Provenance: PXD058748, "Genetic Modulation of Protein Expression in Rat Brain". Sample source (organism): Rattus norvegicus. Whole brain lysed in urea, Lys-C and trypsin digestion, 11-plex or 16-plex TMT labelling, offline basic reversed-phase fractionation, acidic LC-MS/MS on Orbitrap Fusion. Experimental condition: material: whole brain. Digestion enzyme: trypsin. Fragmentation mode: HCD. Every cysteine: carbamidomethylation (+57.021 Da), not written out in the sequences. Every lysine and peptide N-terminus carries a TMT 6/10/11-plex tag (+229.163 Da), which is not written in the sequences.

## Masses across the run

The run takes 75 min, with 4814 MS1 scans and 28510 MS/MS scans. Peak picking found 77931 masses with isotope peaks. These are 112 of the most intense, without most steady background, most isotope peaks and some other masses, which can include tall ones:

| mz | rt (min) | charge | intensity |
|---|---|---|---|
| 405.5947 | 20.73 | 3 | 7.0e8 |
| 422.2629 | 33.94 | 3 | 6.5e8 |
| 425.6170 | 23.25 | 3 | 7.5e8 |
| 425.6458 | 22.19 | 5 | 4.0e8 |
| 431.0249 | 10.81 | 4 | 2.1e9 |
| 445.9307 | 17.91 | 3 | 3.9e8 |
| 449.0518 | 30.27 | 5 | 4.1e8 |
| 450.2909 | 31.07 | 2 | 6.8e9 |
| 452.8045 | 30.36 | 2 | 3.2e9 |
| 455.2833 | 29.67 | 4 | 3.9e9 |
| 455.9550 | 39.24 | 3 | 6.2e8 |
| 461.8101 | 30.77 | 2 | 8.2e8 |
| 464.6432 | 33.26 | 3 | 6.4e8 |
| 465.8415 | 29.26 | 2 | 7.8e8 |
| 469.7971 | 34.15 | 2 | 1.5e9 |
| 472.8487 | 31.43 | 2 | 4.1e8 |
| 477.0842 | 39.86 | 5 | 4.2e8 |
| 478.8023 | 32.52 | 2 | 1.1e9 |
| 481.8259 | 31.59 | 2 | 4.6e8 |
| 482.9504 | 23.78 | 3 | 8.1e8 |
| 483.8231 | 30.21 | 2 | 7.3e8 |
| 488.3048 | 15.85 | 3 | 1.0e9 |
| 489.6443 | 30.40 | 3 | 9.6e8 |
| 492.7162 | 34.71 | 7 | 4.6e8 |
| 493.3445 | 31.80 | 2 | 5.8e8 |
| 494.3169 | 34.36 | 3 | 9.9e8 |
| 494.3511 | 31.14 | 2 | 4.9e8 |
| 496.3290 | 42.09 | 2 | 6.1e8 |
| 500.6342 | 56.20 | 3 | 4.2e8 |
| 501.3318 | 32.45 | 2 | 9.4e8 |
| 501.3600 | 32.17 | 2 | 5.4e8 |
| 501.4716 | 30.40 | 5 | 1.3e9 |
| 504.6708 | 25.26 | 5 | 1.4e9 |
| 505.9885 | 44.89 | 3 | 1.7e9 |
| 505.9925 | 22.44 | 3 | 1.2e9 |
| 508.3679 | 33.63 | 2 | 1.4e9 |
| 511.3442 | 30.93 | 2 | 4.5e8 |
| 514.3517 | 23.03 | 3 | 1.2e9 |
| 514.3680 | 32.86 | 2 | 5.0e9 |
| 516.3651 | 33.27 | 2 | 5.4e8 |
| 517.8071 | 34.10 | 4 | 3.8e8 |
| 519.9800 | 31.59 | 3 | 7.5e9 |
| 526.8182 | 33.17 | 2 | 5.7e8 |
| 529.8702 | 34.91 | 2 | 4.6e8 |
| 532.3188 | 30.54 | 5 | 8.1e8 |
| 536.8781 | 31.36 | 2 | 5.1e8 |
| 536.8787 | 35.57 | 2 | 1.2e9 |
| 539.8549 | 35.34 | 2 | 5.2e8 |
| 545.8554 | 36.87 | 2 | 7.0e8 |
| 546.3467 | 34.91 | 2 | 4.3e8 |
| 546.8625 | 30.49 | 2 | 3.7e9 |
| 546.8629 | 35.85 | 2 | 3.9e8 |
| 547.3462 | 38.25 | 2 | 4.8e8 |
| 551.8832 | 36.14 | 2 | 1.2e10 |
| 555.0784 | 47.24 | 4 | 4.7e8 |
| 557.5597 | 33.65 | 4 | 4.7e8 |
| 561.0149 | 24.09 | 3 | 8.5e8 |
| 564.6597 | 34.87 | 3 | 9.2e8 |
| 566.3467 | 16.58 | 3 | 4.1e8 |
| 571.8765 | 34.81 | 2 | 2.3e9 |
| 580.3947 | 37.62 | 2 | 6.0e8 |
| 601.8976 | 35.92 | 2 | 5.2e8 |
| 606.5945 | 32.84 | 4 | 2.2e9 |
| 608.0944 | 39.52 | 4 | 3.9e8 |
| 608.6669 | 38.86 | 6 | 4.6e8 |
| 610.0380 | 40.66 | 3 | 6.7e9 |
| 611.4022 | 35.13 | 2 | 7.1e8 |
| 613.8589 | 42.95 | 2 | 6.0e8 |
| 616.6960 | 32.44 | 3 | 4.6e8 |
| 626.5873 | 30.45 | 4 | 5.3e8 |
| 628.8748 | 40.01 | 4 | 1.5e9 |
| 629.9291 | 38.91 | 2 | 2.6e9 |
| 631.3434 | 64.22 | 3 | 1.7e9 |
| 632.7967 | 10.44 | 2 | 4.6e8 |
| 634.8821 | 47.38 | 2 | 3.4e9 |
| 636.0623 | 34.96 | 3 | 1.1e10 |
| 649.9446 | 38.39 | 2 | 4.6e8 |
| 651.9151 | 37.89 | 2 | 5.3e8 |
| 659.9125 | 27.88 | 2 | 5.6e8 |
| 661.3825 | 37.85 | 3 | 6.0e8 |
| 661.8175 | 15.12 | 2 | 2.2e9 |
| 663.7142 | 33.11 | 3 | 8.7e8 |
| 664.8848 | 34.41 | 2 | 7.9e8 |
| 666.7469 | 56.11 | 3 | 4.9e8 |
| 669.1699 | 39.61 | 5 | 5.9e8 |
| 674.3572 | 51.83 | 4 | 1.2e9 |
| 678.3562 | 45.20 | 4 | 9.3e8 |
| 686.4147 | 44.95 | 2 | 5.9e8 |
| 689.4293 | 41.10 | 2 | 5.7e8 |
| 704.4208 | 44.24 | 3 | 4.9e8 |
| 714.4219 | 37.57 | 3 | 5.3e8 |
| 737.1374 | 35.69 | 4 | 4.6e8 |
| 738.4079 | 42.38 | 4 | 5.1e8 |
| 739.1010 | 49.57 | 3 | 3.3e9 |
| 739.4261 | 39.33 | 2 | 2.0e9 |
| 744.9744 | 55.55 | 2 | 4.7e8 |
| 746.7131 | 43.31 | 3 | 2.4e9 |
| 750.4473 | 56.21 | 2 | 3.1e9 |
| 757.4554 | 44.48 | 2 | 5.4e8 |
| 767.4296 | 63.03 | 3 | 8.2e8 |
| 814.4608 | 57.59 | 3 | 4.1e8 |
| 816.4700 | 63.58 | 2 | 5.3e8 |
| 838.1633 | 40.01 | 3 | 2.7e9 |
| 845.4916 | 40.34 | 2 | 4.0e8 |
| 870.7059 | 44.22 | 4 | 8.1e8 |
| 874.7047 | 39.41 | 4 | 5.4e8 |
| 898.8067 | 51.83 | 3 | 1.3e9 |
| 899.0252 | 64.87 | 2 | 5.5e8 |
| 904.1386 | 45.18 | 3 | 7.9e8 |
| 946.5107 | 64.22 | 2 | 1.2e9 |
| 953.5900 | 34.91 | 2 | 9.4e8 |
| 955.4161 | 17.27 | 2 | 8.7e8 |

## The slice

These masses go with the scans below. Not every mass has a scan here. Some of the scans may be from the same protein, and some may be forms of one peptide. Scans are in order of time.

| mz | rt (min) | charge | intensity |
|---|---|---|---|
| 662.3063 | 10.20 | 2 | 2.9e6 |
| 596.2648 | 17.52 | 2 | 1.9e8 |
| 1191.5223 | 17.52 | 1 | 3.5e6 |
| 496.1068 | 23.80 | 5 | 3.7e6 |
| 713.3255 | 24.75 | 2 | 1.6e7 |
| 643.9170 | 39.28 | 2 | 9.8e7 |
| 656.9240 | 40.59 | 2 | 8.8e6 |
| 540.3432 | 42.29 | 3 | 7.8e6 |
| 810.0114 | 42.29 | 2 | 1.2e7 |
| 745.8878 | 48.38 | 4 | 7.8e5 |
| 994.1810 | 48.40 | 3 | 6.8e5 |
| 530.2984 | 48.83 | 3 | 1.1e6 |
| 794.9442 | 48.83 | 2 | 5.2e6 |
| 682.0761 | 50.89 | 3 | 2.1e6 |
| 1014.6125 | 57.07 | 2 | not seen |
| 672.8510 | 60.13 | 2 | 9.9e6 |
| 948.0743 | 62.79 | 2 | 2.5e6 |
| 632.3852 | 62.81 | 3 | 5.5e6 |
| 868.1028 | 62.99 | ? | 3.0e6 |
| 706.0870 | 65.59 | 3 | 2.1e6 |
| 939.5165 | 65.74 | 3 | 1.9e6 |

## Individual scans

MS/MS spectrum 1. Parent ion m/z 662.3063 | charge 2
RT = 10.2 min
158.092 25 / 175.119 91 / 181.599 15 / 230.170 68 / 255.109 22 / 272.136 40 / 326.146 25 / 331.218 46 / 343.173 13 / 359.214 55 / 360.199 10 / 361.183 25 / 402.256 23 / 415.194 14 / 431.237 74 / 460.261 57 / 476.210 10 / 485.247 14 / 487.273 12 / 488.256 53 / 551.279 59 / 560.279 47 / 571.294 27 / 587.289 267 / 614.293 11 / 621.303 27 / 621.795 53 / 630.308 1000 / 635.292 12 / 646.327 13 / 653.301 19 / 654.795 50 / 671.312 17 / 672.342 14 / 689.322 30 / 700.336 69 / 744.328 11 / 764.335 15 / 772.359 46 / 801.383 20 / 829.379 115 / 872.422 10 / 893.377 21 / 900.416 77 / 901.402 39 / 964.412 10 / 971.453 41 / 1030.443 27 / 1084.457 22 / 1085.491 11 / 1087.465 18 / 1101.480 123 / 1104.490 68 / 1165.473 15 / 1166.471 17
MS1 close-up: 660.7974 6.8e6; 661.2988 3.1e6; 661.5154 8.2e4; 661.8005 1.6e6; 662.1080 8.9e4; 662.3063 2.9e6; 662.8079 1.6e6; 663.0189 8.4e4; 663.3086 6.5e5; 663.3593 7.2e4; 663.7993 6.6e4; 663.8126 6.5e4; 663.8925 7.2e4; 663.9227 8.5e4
Fragment annotation:
175.12 → y1
360.20 → y3
431.24 → y4
560.28 → y5
689.32 → y6
359.21 → b1
488.26 → b2
635.29 → b3
764.34 → b4
893.38 → b5
964.41 → b6
158.09 → y1-NH3
272.14 → y2-NH3
343.17 → y3-NH3
671.31 → y6-H2O
772.36 → y7-CH4SO
901.40 → y8-CH4SO
571.29 → b3-CH4SO
700.34 → b4-CH4SO
829.38 → b5-CH4SO
900.42 → b6-CH4SO
971.45 → b7-CH4SO
1085.49 → b8-CH4SO
331.22 → a1
460.26 → a2
630.31 → prec-CH4SO++
653.30 → prec-H2O++
230.17 → intact tag
Sequence: EEM[Oxidation]EEAANR
P(correct): 99%
Protein: Rho GTPase-activating protein 44 (Arhgap44, F1LQX4)

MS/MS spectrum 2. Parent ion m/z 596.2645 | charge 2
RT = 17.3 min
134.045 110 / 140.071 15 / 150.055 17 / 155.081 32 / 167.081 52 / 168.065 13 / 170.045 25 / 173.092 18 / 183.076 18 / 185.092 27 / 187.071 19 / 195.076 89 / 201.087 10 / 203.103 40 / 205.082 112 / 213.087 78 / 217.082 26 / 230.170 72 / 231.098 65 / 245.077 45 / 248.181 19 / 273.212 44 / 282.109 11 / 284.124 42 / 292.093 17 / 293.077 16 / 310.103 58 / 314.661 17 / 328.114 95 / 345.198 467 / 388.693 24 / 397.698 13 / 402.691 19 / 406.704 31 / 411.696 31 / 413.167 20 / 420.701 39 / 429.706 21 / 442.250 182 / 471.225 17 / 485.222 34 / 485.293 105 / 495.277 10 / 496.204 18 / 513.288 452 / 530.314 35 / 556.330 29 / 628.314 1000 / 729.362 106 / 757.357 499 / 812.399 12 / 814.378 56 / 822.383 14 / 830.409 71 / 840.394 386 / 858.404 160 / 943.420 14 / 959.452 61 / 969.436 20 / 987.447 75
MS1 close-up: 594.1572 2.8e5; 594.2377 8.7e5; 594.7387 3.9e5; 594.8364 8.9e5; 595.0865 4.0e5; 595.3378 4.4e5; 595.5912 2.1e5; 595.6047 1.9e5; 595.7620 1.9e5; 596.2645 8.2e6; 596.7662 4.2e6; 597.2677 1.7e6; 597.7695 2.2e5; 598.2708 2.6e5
Fragment annotation:
134.05 → y1
205.08 → y2
345.20 → b1
442.25 → b2
513.29 → b3
628.31 → b4
757.36 → b5
858.40 → b6
987.45 → b7
187.07 → y2-H2O
495.28 → b3-H2O
840.39 → b6-H2O
969.44 → b7-H2O
485.29 → a3
729.36 → a5
830.41 → a6
959.45 → a7
173.09 → int(EA-CO)
183.08 → int(EA-H2O)
201.09 → int(EA)
203.10 → int(ET-CO)
213.09 → int(ET-H2O)
217.08 → int(DE-CO)
231.10 → int(ET)
245.08 → int(DE)
284.12 → int(PAD)
413.17 → int(PADE)
230.17 → intact tag
Sequence: DPADETEAD
P(correct): 99%
Protein: Stathmin (Stmn1, P13668)

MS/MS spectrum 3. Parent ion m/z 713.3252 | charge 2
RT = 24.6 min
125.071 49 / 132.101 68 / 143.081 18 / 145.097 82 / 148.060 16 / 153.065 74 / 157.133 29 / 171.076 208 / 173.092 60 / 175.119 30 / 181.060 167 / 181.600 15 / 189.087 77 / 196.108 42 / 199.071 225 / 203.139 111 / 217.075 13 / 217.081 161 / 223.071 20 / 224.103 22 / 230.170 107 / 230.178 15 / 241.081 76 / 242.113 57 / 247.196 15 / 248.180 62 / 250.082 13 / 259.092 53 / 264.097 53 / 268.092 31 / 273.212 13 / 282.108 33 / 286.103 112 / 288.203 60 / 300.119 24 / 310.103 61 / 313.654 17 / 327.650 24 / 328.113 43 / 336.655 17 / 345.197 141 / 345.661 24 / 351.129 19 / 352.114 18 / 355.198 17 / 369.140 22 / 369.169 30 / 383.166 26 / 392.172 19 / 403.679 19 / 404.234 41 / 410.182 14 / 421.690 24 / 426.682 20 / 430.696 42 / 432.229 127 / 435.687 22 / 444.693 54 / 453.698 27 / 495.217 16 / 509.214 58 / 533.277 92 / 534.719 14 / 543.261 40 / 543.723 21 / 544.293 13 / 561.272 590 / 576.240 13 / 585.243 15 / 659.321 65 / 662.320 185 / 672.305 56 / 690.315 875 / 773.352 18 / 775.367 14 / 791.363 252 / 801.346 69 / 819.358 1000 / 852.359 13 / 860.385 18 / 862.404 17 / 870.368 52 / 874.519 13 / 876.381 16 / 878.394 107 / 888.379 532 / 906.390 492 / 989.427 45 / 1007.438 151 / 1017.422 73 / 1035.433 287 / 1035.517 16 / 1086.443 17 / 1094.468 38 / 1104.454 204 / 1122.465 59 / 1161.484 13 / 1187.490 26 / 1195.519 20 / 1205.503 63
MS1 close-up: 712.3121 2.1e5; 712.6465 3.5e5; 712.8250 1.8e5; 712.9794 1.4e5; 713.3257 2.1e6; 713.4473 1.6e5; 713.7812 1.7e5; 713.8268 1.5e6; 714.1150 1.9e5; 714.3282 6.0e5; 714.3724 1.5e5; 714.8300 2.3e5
Fragment annotation:
132.10 → y1
203.14 → y2
345.20 → b1
432.23 → b2
561.27 → b3
690.32 → b4
819.36 → b5
906.39 → b6
1035.43 → b7
1122.47 → b8
543.26 → b3-H2O
672.31 → b4-H2O
801.35 → b5-H2O
888.38 → b6-H2O
1017.42 → b7-H2O
1104.45 → b8-H2O
1205.50 → b9-H2O
404.23 → a2
533.28 → a3
662.32 → a4
791.36 → a5
878.39 → a6
1007.44 → a7
1094.47 → a8
145.10 → int(TA-CO)
171.08 → int(ST-H2O)
173.09 → int(TA)
189.09 → int(ST)
199.07 → int(SE-H2O)
217.08 → int(SE)
241.08 → int(EE-H2O)
259.09 → int(EE)
230.17 → intact tag
Sequence: DSEEESESTAL
P(correct): 99%
Protein: Rho GTPase-activating protein 44 (Arhgap44, F1LQX4)

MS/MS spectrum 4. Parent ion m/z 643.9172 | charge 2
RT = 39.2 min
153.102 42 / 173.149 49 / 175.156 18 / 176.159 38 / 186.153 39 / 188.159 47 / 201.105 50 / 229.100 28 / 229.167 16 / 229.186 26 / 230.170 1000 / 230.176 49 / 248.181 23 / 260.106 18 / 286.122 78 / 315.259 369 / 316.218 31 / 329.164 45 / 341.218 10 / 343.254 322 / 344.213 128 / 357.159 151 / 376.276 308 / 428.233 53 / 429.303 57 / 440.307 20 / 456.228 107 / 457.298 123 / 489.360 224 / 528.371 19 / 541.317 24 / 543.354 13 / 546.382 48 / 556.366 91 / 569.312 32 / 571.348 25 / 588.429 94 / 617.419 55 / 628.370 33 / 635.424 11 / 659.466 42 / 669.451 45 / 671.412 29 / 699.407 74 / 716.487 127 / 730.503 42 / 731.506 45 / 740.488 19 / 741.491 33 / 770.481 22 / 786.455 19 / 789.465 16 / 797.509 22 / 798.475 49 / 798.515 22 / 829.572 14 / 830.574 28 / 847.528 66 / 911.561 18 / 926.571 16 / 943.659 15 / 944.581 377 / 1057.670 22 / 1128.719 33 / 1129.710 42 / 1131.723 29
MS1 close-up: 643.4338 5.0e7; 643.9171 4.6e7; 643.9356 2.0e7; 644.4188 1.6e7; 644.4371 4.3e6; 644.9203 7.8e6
Fragment annotation:
376.28 → y1
489.36 → y2
588.43 → y3
659.47 → y4
716.49 → y5
847.53 → y6
944.58 → y7
343.25 → b1
440.31 → b2
571.35 → b3
628.37 → b4
699.41 → b5
798.48 → b6
911.56 → b7
315.26 → a1
543.35 → a3
671.41 → a5
770.48 → a6
201.11 → int(PM-CO)
229.10 → int(PM)
260.11 → int(MGA)
286.12 → int(PMG)
341.22 → int(GAVI)
357.16 → int(PMGA)
456.23 → int(PMGAV)
569.31 → int(PMGAVI)
230.17 → intact tag
Sequence: LPMGAVIK
P(correct): 99%
Protein: Amine oxidase [flavin-containing] A (Maoa, P21396)
Looks chimeric with: NLVLAGIK, 2+, precursor 643.43. Ions: b2 457.30, y3 546.38, b3 556.37, y4 617.42, b4 669.45, y5 730.50, b5 740.49, b6 797.51, y6 829.57

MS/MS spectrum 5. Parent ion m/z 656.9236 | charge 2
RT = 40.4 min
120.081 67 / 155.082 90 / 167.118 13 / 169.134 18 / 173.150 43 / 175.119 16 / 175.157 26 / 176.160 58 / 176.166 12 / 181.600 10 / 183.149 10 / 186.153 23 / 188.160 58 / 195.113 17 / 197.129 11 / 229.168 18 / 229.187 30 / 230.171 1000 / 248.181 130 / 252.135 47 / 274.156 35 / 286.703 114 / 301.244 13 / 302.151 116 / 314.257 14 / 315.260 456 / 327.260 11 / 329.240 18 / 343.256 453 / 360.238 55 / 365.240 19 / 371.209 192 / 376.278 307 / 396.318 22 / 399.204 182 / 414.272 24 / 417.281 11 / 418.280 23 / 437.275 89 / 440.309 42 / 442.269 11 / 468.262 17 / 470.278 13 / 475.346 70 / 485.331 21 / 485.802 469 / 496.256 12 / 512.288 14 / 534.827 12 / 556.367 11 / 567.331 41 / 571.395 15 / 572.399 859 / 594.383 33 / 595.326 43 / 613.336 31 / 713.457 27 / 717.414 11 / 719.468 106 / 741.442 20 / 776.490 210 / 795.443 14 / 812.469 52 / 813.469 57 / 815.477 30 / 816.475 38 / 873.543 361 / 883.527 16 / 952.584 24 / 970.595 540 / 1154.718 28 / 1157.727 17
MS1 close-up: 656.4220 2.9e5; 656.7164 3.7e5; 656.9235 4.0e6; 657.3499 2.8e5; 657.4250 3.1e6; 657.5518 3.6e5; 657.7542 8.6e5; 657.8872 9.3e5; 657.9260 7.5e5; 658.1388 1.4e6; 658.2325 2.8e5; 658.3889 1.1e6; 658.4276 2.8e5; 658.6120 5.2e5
Fragment annotation:
376.28 → y1
475.35 → y2
572.40 → y3
719.47 → y4
360.24 → y4++
776.49 → y5
873.54 → y6
437.28 → y6++
970.60 → y7
485.80 → y7++
343.26 → b1
440.31 → b2
594.38 → b4
315.26 → a1
155.08 → int(PG)
167.12 → int(PP-CO)
169.13 → int(PV-CO)
195.11 → int(PP)
197.13 → int(PV)
252.14 → int(PPG)
302.15 → int(PGF)
399.20 → int(PPGF)
496.26 → int(PPGFP)
595.33 → int(PPGFPV)
120.08 → immonium F
230.17 → intact tag
Sequence: LPPGFPVK
P(correct): 99%
Protein: Ankyrin repeat domain 13B (Ankrd13b, D4A6I3)

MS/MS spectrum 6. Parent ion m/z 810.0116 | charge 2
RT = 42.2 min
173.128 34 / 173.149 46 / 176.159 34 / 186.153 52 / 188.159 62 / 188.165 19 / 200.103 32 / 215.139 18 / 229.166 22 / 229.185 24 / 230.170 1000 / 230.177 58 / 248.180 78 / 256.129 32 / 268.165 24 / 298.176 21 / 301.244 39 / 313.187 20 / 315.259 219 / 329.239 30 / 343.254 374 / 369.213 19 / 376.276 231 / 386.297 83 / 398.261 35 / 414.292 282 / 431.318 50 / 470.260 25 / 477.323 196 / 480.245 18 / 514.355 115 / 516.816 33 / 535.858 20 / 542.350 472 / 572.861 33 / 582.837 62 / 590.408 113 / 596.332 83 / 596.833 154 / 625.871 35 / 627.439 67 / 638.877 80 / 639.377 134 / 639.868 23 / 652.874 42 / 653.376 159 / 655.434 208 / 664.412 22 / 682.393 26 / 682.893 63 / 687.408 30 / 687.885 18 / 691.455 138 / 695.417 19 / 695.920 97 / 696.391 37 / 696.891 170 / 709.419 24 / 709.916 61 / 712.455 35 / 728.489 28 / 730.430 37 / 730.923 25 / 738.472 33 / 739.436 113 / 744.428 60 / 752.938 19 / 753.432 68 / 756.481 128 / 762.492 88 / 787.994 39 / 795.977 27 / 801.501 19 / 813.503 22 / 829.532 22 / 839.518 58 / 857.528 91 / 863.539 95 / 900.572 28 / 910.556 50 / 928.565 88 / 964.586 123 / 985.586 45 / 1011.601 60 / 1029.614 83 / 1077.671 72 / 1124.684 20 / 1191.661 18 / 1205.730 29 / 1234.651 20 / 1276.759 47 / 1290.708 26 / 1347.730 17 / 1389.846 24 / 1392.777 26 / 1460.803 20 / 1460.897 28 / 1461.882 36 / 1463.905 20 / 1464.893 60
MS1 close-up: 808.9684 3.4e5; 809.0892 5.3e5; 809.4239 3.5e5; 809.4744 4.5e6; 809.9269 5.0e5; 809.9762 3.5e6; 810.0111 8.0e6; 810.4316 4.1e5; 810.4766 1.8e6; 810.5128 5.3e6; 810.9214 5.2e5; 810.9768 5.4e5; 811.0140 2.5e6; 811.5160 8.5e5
Fragment annotation:
376.28 → y1
477.32 → y2
590.41 → y3
691.46 → y4
762.49 → y5
863.54 → y6
964.59 → y7
1077.67 → y8
1205.73 → y9
1276.76 → y10
343.25 → b1
414.29 → b2
542.35 → b3
655.43 → b4
756.48 → b5
857.53 → b6
928.57 → b7
1029.61 → b8
738.47 → b5-H2O
839.52 → b6-H2O
910.56 → b7-H2O
1011.60 → b8-H2O
1124.68 → b9-H2O
315.26 → a1
386.30 → a2
514.36 → a3
627.44 → a4
728.49 → a5
829.53 → a6
900.57 → a7
801.50 → prec-NH3++
200.10 → int(AQ)
215.14 → int(LT)
313.19 → int(AQL)
230.17 → intact tag
Sequence: LAQLTTATLTK
P(correct): 99%
Protein: Vacuolar protein sorting 13 homolog A (Vps13a, A0A8I5ZVN0)

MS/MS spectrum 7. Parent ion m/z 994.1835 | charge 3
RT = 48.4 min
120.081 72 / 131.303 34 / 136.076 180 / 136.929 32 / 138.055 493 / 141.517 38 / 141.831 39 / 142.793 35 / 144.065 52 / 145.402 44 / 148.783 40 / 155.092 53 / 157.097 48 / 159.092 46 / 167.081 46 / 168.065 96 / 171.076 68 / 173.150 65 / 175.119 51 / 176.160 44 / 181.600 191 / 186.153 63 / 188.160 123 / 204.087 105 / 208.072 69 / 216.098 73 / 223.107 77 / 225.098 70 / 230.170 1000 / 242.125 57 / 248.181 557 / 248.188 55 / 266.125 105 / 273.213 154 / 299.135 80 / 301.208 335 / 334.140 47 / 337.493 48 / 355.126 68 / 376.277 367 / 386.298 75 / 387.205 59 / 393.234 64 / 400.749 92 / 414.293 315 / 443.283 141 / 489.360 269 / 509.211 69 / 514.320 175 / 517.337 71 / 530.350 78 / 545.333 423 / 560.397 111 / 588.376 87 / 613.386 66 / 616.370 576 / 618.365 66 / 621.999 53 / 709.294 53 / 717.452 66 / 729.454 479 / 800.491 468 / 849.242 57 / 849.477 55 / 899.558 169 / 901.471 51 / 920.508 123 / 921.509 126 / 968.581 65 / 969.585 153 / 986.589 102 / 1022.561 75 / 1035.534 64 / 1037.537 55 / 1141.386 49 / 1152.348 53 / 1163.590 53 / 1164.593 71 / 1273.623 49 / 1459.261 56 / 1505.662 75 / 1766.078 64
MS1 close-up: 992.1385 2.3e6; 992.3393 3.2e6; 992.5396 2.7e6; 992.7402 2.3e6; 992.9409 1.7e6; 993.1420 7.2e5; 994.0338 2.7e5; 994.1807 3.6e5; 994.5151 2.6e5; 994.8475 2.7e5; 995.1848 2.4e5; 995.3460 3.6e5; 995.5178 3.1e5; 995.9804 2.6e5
Fragment annotation:
376.28 → y1
489.36 → y2
560.40 → y3
849.48 → y5
920.51 → y6
1035.53 → y7
1163.59 → y8
301.21 → b1
414.29 → b2
545.33 → b3
616.37 → b4
729.45 → b5
800.49 → b6
899.56 → b7
986.59 → b8
968.58 → b8-H2O
273.21 → a1
386.30 → a2
517.34 → a3
588.38 → a4
216.10 → int(TN)
225.10 → int(SH)
266.13 → int(HQ)
387.21 → int(MALA)
509.21 → int(HQQD)
136.08 → immonium Y
230.17 → intact tag
921.51 → y6 isotope
1164.59 → y8 isotope
Sequence: ALMALAVSYTNTSHQQDACEALK
P(correct): 99%
Protein: PEX5-related protein (Pex5l, Q925N3)

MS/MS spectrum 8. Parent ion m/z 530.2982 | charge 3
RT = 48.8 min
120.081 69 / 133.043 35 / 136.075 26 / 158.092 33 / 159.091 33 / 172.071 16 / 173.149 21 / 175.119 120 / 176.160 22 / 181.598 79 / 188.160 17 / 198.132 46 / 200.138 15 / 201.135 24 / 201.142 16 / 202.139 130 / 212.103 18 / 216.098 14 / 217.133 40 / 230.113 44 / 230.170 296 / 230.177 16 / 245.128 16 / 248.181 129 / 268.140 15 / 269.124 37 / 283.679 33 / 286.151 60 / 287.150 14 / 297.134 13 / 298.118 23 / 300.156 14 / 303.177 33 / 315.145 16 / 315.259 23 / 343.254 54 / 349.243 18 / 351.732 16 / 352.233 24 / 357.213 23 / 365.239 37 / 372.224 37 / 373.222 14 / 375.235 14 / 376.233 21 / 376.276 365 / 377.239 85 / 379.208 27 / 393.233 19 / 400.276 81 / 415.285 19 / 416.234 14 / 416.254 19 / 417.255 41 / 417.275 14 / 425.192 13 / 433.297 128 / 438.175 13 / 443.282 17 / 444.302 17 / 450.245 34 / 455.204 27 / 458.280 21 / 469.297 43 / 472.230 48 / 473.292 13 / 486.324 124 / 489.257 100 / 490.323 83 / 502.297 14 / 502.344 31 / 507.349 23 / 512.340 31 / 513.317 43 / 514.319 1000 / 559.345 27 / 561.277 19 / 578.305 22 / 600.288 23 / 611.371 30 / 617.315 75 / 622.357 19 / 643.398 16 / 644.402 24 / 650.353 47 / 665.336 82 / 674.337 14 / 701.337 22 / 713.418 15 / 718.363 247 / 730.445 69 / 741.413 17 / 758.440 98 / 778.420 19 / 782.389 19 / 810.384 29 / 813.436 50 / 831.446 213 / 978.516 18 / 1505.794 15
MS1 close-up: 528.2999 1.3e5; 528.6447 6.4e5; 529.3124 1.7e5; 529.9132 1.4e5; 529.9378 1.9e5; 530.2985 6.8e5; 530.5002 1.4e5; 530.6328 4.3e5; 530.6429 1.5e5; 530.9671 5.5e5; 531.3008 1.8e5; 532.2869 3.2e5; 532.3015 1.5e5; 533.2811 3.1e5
Fragment annotation:
175.12 → y1
303.18 → y2
489.26 → y3
617.32 → y4
718.36 → y5
831.45 → y6
978.52 → y7
343.25 → b1
400.28 → b2
514.32 → b3
611.37 → b4
758.44 → b5
158.09 → y1-NH3
286.15 → y2-NH3
472.23 → y3-NH3
600.29 → y4-NH3
701.34 → y5-NH3
813.44 → y6-H2O
741.41 → b5-NH3
315.26 → a1
486.32 → a3
730.45 → a5
172.07 → int(GN)
212.10 → int(NP)
217.13 → int(PF-CO)
230.11 → int(TQ)
245.13 → int(PF)
269.12 → int(GNP)
287.15 → int(QW-CO)
315.15 → int(QW)
120.08 → immonium F
159.09 → immonium W
230.17 → intact tag
Sequence: LGNPFLTQWQR
P(correct): 99%
Protein: G protein-coupled receptor kinase 3 (Grk3, P26819)

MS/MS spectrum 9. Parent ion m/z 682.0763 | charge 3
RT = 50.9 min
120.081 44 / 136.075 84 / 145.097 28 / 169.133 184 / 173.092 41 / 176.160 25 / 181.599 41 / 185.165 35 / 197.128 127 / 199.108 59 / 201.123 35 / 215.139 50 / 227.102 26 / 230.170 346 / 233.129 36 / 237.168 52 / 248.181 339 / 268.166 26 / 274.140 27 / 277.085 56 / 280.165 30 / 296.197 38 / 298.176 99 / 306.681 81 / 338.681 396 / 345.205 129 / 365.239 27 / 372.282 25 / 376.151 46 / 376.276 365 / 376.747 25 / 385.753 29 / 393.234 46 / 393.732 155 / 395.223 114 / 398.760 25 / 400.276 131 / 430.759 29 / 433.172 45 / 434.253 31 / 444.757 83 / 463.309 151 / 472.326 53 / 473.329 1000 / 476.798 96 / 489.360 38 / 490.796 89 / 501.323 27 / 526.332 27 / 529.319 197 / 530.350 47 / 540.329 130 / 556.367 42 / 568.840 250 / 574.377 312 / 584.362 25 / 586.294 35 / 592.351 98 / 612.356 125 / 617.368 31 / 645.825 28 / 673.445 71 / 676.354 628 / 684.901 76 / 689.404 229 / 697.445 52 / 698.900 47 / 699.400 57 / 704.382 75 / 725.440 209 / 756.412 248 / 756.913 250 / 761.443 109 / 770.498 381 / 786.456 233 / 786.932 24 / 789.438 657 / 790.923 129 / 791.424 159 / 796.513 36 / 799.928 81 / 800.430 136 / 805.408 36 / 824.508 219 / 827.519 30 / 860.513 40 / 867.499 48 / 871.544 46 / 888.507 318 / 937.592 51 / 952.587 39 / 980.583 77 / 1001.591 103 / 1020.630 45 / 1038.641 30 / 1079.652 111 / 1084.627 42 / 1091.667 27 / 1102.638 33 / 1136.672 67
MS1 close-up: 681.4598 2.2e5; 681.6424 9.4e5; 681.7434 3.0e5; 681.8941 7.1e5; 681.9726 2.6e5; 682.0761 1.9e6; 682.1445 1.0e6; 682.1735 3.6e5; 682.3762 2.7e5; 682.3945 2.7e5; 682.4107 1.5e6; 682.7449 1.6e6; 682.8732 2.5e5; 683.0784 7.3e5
Fragment annotation:
376.28 → y1
473.33 → y2
237.17 → y2++
574.38 → y3
673.45 → y4
770.50 → y5
385.75 → y5++
871.54 → y6
400.28 → b2
529.32 → b3
676.35 → b4
789.44 → b5
888.51 → b6
1001.59 → b7
1102.64 → b8
556.37 → y3-H2O
376.75 → y5-H2O++
612.36 → b4-CH4SO
725.44 → b5-CH4SO
824.51 → b6-CH4SO
937.59 → b7-CH4SO
1038.64 → b8-CH4SO
1084.63 → b8-H2O
372.28 → a2
501.32 → a3
761.44 → a5
860.51 → a6
274.14 → int(TAT)
280.17 → int(TPV-H2O)
298.18 → int(TPV)
230.17 → intact tag
Sequence: GLEM[Oxidation]LVLTATPVTPK
P(correct): 99%
Protein: F-box protein 41 (Fbxo41, A0A0G2K9A9)

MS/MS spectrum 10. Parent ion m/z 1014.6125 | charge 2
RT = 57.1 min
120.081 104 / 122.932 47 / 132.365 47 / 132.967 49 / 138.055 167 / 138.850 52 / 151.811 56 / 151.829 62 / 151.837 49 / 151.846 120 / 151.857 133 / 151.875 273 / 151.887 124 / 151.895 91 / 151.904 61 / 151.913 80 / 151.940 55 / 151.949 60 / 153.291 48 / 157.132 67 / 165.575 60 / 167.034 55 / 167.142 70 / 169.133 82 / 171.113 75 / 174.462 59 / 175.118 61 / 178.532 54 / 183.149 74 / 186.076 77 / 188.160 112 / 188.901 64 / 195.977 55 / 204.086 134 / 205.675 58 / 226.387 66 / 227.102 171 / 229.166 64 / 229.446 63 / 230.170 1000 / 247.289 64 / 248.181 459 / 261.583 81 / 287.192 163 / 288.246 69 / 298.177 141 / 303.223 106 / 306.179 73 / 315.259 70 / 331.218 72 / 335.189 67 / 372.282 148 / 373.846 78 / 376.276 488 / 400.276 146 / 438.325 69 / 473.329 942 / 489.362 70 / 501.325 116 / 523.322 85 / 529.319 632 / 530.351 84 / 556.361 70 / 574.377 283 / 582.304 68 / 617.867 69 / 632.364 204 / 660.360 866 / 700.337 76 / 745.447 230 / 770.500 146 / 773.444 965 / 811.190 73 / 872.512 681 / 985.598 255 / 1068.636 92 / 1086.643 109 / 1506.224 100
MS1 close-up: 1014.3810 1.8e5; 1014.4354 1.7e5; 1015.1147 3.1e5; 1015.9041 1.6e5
Relative to scan 9, this peptide measures about 16.00 Da lighter. Recurring here: that scan's b2, b3, y1, y2, y3 and y5. Shifted by that mass: that scan's b4 to 660.36, b5 to 773.44, b6 to 872.51, b7 to 985.60, b8 to 1086.64.
Fragment annotation:
376.28 → y1
473.33 → y2
574.38 → y3
770.50 → y5
287.19 → b1
400.28 → b2
529.32 → b3
660.36 → b4
773.44 → b5
872.51 → b6
985.60 → b7
1086.64 → b8
556.36 → y3-H2O
1068.64 → b8-H2O
372.28 → a2
501.33 → a3
632.36 → a4
745.45 → a5
298.18 → int(TPV)
230.17 → intact tag
Sequence: GLEMLVLTATPVTPK
P(correct): 99%
Protein: F-box protein 41 (Fbxo41, A0A0G2K9A9)

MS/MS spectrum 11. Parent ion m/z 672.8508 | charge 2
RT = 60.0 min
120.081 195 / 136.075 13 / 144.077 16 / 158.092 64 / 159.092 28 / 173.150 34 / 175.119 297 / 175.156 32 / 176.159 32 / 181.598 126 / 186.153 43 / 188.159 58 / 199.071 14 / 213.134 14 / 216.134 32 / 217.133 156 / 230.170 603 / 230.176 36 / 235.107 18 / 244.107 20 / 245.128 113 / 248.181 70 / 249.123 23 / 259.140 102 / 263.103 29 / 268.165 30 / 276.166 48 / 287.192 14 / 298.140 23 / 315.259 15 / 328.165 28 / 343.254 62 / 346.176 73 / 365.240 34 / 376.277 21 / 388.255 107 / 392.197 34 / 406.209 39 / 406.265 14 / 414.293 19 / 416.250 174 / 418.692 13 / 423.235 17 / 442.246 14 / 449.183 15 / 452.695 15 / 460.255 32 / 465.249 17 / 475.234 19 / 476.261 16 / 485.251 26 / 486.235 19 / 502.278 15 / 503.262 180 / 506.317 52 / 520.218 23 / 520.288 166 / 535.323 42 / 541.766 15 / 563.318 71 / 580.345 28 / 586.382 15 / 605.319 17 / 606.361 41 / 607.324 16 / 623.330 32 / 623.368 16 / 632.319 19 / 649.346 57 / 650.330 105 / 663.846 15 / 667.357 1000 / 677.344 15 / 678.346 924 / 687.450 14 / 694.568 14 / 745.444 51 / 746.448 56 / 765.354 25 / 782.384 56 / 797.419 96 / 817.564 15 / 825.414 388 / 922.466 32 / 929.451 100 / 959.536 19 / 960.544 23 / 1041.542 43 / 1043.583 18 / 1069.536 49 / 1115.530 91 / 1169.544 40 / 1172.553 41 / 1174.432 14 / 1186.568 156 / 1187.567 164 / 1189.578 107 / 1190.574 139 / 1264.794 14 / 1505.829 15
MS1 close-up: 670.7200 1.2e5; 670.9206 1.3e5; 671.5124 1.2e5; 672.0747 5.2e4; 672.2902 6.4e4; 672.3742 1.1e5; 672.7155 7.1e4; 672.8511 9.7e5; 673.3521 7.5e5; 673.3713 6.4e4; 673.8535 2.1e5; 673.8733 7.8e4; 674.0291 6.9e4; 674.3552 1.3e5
Fragment annotation:
175.12 → y1
276.17 → y2
423.24 → y3
520.29 → y4
667.36 → y5
782.38 → y6
929.45 → y7
416.25 → b1
563.32 → b2
678.35 → b3
825.41 → b4
922.47 → b5
1069.54 → b6
158.09 → y1-NH3
259.14 → y2-NH3
406.21 → y3-NH3
502.28 → y4-H2O
503.26 → y4-NH3
649.35 → y5-H2O
650.33 → y5-NH3
765.35 → y6-NH3
388.26 → a1
535.32 → a2
797.42 → a4
1041.54 → a6
663.85 → prec-H2O++
217.13 → int(FP-CO)
235.11 → int(FD-CO)
245.13 → int(FP)
249.12 → int(FT)
263.10 → int(FD)
328.17 → int(PFT-H2O)
346.18 → int(PFT)
392.20 → int(FPF)
120.08 → immonium F
159.09 → immonium W
230.17 → intact tag
Sequence: WFDFPFTR
P(correct): 99%
Protein: E3 ubiquitin-protein ligase UBR4 (Ubr4, Q2TL32)

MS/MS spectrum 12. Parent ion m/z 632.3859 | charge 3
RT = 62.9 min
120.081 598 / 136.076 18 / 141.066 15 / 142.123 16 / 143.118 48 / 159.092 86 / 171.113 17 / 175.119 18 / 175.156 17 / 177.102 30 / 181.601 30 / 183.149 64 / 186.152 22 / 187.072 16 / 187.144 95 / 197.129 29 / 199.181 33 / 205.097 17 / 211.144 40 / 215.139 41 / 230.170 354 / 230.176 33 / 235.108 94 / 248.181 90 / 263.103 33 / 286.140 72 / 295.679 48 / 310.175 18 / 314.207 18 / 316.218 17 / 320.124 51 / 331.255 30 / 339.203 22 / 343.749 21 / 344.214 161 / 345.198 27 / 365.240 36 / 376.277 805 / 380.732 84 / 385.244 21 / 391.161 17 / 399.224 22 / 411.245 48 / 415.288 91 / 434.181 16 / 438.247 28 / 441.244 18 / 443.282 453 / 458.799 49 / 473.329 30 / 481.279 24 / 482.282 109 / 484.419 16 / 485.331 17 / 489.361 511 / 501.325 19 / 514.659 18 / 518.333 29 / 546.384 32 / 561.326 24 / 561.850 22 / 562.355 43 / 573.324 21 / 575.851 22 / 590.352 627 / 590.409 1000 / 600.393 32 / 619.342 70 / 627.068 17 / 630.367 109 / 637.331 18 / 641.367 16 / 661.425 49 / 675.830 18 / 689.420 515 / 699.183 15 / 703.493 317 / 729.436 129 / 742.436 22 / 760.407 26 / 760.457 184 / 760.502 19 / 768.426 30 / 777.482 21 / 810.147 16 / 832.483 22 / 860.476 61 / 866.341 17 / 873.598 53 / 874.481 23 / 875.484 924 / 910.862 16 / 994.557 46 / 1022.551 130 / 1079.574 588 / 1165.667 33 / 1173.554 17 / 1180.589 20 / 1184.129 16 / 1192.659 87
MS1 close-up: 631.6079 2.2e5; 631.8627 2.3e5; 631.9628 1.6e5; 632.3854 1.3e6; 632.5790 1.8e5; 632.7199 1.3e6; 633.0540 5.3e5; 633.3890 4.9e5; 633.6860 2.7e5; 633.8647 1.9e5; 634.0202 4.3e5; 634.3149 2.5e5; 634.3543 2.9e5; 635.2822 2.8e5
Fragment annotation:
376.28 → y1
489.36 → y2
590.41 → y3
703.49 → y4
873.60 → y6
344.21 → b1
443.28 → b2
590.35 → b3
689.42 → b4
760.46 → b5
875.48 → b6
1022.55 → b7
1079.57 → b8
1192.66 → b9
573.32 → b3-NH3
316.22 → a1
415.29 → a2
562.36 → a3
661.43 → a4
994.56 → a7
143.12 → int(VA-CO)
171.11 → int(VA)
177.10 → int(FG-CO)
187.07 → int(AD)
187.14 → int(IT-CO)
197.13 → int(IT-H2O)
205.10 → int(FG)
215.14 → int(IT)
235.11 → int(DF-CO)
263.10 → int(DF)
286.14 → int(VAD)
320.12 → int(DFG)
385.24 → int(GLIT)
391.16 → int(ADFG)
120.08 → immonium F
230.17 → intact tag
Sequence: NVFVADFGLITIK
P(correct): 99%
Protein: Vacuolar protein sorting 13 homolog A (Vps13a, A0A8I5ZVN0)

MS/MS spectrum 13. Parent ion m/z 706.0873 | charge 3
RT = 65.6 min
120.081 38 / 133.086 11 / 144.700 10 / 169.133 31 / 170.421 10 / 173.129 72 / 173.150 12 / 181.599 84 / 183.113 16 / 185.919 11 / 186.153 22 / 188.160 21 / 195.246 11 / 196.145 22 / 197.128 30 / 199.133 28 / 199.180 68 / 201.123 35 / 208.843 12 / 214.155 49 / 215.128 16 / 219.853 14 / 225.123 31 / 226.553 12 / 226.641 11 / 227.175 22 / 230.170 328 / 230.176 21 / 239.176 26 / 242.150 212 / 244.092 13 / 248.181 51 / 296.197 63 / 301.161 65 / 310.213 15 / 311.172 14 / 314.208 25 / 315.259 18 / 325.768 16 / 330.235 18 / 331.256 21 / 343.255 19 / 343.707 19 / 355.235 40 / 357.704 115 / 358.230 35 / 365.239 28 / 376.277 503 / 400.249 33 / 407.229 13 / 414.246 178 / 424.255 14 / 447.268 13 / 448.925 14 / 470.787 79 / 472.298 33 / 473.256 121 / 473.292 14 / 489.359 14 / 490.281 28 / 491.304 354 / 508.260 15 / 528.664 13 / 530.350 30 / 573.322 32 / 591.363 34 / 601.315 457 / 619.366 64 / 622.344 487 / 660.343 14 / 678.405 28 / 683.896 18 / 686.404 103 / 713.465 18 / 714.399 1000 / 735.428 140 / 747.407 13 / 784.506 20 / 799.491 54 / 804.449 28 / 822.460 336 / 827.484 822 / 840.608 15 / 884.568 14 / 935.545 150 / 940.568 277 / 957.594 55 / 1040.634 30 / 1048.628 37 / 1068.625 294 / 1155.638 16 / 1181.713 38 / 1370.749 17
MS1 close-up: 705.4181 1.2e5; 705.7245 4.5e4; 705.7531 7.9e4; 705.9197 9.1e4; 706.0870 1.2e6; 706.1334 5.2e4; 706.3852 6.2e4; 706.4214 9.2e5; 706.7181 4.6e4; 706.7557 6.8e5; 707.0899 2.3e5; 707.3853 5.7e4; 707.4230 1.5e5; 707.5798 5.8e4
Fragment annotation:
376.28 → y1
491.30 → y2
622.34 → y3
735.43 → y4
822.46 → y5
935.55 → y6
1048.63 → y7
358.23 → b1
473.26 → b2
601.32 → b3
714.40 → b4
827.48 → b5
940.57 → b6
1068.63 → b7
1181.71 → b8
473.29 → y2-H2O
804.45 → y5-H2O
330.24 → a1
573.32 → a3
686.40 → a4
799.49 → a5
1040.63 → a7
173.13 → int(IS-CO)
183.11 → int(IS-H2O)
199.18 → int(LI-CO)
201.12 → int(IS)
214.16 → int(QL-CO)
227.18 → int(LI)
242.15 → int(QL)
244.09 → int(DQ)
296.20 → int(IIS-H2O)
314.21 → int(IIS)
355.24 → int(QLI)
230.17 → intact tag
Sequence: QDQLILQIISLMDK
P(correct): 99%
Protein: Phosphatidylinositol 3-kinase catalytic subunit type 3 (Pik3c3, O88763)

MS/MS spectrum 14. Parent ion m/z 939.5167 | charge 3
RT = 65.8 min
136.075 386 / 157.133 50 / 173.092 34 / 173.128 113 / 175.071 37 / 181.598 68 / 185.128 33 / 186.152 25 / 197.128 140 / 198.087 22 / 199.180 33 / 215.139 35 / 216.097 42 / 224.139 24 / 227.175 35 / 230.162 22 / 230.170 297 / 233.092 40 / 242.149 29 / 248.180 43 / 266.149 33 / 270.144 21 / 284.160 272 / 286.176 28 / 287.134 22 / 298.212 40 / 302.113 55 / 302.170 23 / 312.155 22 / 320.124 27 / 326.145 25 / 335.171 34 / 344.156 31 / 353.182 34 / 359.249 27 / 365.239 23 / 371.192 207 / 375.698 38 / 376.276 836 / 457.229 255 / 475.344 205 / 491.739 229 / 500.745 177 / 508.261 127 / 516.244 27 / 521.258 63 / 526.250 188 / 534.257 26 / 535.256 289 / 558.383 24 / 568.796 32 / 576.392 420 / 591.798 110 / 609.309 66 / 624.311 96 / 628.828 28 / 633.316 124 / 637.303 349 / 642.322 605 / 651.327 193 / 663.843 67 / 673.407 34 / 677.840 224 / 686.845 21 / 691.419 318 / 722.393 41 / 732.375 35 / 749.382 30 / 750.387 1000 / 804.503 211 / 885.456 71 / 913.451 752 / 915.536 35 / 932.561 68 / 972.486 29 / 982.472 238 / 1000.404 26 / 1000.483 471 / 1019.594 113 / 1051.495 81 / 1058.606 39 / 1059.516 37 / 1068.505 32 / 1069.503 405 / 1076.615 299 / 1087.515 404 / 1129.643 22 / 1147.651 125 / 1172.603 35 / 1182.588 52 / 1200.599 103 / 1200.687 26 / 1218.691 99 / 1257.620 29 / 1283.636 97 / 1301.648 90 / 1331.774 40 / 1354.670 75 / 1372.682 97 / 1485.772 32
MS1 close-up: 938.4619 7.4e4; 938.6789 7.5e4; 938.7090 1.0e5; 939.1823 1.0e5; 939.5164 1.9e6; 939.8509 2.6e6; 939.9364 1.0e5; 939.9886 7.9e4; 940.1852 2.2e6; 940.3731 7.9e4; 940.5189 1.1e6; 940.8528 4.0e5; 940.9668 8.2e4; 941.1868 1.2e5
Fragment annotation:
376.28 → y1
475.34 → y2
576.39 → y3
691.42 → y4
804.50 → y5
932.56 → y6
1019.59 → y7
1076.62 → y8
1147.65 → y9
1218.69 → y10
1331.77 → y11
508.26 → b2
637.30 → b3
750.39 → b4
913.45 → b5
1000.48 → b6
1087.52 → b7
1200.60 → b8
1301.65 → b9
1372.68 → b10
1485.77 → b11
359.25 → y1-NH3
558.38 → y3-H2O
673.41 → y4-H2O
915.54 → y6-NH3
1058.61 → y8-H2O
1129.64 → y9-H2O
1200.69 → y10-H2O
732.38 → b4-H2O
982.47 → b6-H2O
1069.50 → b7-H2O
1182.59 → b8-H2O
1283.64 → b9-H2O
1354.67 → b10-H2O
365.24 → a1
609.31 → a3
722.39 → a4
885.46 → a5
972.49 → a6
1059.52 → a7
1172.60 → a8
157.13 → int(AL-CO)
173.09 → int(TA)
175.07 → int(SS)
185.13 → int(AL)
197.13 → int(LT-H2O)
198.09 → int(SQ-H2O)
199.18 → int(LL-CO)
215.14 → int(LT)
216.10 → int(SQ)
227.18 → int(LL)
242.15 → int(QL)
284.16 → int(SLT-H2O)
286.18 → int(LTA)
287.13 → int(AAGS)
298.21 → int(ALL)
302.17 → int(SLT)
344.16 → int(AGSQ)
136.08 → immonium Y
230.17 → intact tag
Sequence: YDELYSSLTALLAAGSQLDTVK
P(correct): 99%
Protein: E3 ubiquitin-protein ligase UBR4 (Ubr4, Q2TL32)

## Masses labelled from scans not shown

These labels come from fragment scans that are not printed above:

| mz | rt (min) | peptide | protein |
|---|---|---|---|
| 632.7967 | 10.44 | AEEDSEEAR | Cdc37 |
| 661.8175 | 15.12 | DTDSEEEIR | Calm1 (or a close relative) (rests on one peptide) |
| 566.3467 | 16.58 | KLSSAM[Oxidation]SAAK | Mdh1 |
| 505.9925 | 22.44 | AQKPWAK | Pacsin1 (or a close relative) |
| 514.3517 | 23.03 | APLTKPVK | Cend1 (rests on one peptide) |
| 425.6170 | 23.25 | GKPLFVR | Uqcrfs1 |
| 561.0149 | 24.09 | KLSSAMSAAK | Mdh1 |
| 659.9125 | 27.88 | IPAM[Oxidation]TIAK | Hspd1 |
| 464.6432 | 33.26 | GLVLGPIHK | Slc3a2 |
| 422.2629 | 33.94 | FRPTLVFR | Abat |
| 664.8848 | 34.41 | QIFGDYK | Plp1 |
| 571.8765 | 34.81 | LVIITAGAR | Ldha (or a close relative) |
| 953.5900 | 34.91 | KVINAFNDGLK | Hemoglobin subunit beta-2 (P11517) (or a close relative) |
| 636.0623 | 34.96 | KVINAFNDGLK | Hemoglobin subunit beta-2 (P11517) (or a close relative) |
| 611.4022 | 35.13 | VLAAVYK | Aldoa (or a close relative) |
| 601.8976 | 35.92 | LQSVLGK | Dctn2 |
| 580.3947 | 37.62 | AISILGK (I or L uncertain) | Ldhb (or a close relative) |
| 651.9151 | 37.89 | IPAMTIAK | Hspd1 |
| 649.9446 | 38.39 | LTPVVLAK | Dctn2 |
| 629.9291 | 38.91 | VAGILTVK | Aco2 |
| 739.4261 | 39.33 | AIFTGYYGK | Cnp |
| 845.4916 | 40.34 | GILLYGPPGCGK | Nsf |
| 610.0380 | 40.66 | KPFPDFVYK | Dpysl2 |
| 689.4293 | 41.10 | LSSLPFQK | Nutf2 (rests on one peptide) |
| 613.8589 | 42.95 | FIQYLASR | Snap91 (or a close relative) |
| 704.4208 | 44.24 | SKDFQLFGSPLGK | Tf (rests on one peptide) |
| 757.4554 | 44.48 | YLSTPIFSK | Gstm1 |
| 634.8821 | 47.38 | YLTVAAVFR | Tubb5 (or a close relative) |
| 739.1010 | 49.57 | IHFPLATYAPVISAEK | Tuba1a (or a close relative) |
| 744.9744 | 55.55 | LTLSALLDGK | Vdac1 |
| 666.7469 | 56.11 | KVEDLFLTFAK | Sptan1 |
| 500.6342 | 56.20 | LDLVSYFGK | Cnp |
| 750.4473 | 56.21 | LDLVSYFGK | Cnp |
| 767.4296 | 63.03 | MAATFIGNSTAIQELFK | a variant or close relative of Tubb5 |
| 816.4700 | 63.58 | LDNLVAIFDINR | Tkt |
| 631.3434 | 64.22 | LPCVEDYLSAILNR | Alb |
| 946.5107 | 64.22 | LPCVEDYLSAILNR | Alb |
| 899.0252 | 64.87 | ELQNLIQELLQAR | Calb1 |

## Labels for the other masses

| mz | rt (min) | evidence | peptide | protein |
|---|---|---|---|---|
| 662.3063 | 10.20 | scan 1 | EEM[Oxidation]EEAANR | Arhgap44 |
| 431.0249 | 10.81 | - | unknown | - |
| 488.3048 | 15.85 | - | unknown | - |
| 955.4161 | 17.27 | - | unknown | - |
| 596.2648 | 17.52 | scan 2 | DPADETEAD | Stmn1 |
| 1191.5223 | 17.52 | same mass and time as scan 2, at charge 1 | DPADETEAD | Stmn1 |
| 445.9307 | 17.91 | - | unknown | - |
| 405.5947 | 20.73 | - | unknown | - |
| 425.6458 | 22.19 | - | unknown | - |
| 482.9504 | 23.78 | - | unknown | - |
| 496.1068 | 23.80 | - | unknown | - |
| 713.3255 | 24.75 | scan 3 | DSEEESESTAL | Arhgap44 |
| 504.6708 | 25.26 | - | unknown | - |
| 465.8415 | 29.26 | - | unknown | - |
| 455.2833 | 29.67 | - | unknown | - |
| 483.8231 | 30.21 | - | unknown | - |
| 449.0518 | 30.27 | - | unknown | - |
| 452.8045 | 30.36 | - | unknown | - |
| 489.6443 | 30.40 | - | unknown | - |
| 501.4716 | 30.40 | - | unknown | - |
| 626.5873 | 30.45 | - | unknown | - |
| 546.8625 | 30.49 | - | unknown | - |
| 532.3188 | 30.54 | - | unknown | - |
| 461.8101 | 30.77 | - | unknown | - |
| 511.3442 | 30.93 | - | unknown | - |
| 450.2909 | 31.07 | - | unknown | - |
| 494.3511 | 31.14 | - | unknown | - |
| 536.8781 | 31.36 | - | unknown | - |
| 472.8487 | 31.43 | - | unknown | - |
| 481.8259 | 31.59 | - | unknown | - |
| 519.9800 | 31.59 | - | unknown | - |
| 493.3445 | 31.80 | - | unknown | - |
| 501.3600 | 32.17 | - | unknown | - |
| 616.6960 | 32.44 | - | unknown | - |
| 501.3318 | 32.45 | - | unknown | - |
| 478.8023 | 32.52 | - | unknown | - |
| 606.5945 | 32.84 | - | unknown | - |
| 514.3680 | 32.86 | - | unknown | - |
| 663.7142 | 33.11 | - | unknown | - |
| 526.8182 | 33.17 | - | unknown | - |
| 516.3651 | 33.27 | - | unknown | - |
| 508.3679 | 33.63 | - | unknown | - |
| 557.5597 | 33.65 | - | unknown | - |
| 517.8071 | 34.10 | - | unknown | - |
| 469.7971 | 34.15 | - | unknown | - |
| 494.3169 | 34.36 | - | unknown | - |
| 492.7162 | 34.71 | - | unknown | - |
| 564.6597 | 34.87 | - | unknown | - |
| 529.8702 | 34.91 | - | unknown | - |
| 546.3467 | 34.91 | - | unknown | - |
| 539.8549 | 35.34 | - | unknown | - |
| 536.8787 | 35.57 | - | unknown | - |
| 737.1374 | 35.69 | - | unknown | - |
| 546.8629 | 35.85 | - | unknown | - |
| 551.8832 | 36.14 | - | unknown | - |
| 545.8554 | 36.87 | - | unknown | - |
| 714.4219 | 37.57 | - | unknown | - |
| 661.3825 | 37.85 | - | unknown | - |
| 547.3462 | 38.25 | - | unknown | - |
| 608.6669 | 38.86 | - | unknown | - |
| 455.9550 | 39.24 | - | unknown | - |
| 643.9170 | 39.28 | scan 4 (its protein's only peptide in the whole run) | LPMGAVIK | Maoa (rests on one peptide) |
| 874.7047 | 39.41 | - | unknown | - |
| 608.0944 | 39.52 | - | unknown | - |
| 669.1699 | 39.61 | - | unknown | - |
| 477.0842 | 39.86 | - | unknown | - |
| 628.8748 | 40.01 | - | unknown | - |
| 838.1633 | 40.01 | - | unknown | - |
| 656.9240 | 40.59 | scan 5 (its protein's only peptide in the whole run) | LPPGFPVK | Ankrd13b (rests on one peptide) |
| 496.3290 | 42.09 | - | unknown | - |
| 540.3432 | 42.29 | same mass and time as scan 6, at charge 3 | LAQLTTATLTK | Vps13a |
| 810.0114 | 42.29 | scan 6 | LAQLTTATLTK | Vps13a |
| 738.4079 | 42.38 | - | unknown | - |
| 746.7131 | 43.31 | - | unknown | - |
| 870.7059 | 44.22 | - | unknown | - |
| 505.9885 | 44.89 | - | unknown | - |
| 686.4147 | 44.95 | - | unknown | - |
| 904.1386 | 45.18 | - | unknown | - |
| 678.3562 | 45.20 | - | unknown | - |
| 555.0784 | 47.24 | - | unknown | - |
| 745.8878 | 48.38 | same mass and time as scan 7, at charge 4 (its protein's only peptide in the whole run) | ALMALAVSYTNTSHQQDACEALK | Pex5l (rests on one peptide) |
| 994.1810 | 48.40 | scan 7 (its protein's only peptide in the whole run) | ALMALAVSYTNTSHQQDACEALK | Pex5l (rests on one peptide) |
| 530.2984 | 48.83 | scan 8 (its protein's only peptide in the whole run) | LGNPFLTQWQR | Grk3 (rests on one peptide) |
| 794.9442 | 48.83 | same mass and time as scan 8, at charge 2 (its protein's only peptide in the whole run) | LGNPFLTQWQR | Grk3 (rests on one peptide) |
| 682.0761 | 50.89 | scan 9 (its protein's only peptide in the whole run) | GLEM[Oxidation]LVLTATPVTPK | Fbxo41 (rests on one peptide) |
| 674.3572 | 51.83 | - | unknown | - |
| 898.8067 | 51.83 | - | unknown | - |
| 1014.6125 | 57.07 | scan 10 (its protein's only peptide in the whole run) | GLEMLVLTATPVTPK | Fbxo41 (rests on one peptide) |
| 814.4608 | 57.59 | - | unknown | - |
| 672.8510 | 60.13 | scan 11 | WFDFPFTR | Ubr4 |
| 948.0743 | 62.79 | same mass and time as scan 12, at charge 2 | NVFVADFGLITIK | Vps13a |
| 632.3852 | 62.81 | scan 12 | NVFVADFGLITIK | Vps13a |
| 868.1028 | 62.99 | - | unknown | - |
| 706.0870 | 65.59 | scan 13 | QDQLILQIISLMDK | Pik3c3 |
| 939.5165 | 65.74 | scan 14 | YDELYSSLTALLAAGSQLDTVK | Ubr4 |

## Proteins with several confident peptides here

- Scans 1 and 3: 2 peptides of Rho GTPase-activating protein 44 (Arhgap44, F1LQX4). These scans cover residues 181-189 and 804-814 of its 814 residues.
- Scans 6 and 12: 2 peptides of Vacuolar protein sorting 13 homolog A (Vps13a, A0A8I5ZVN0). These scans cover residues 611-621 and 1224-1236 of its 3456 residues.
- Scans 11 and 14: 2 peptides of E3 ubiquitin-protein ligase UBR4 (Ubr4, Q2TL32). These scans cover residues 965-986 and 2384-2391 of its 5194 residues.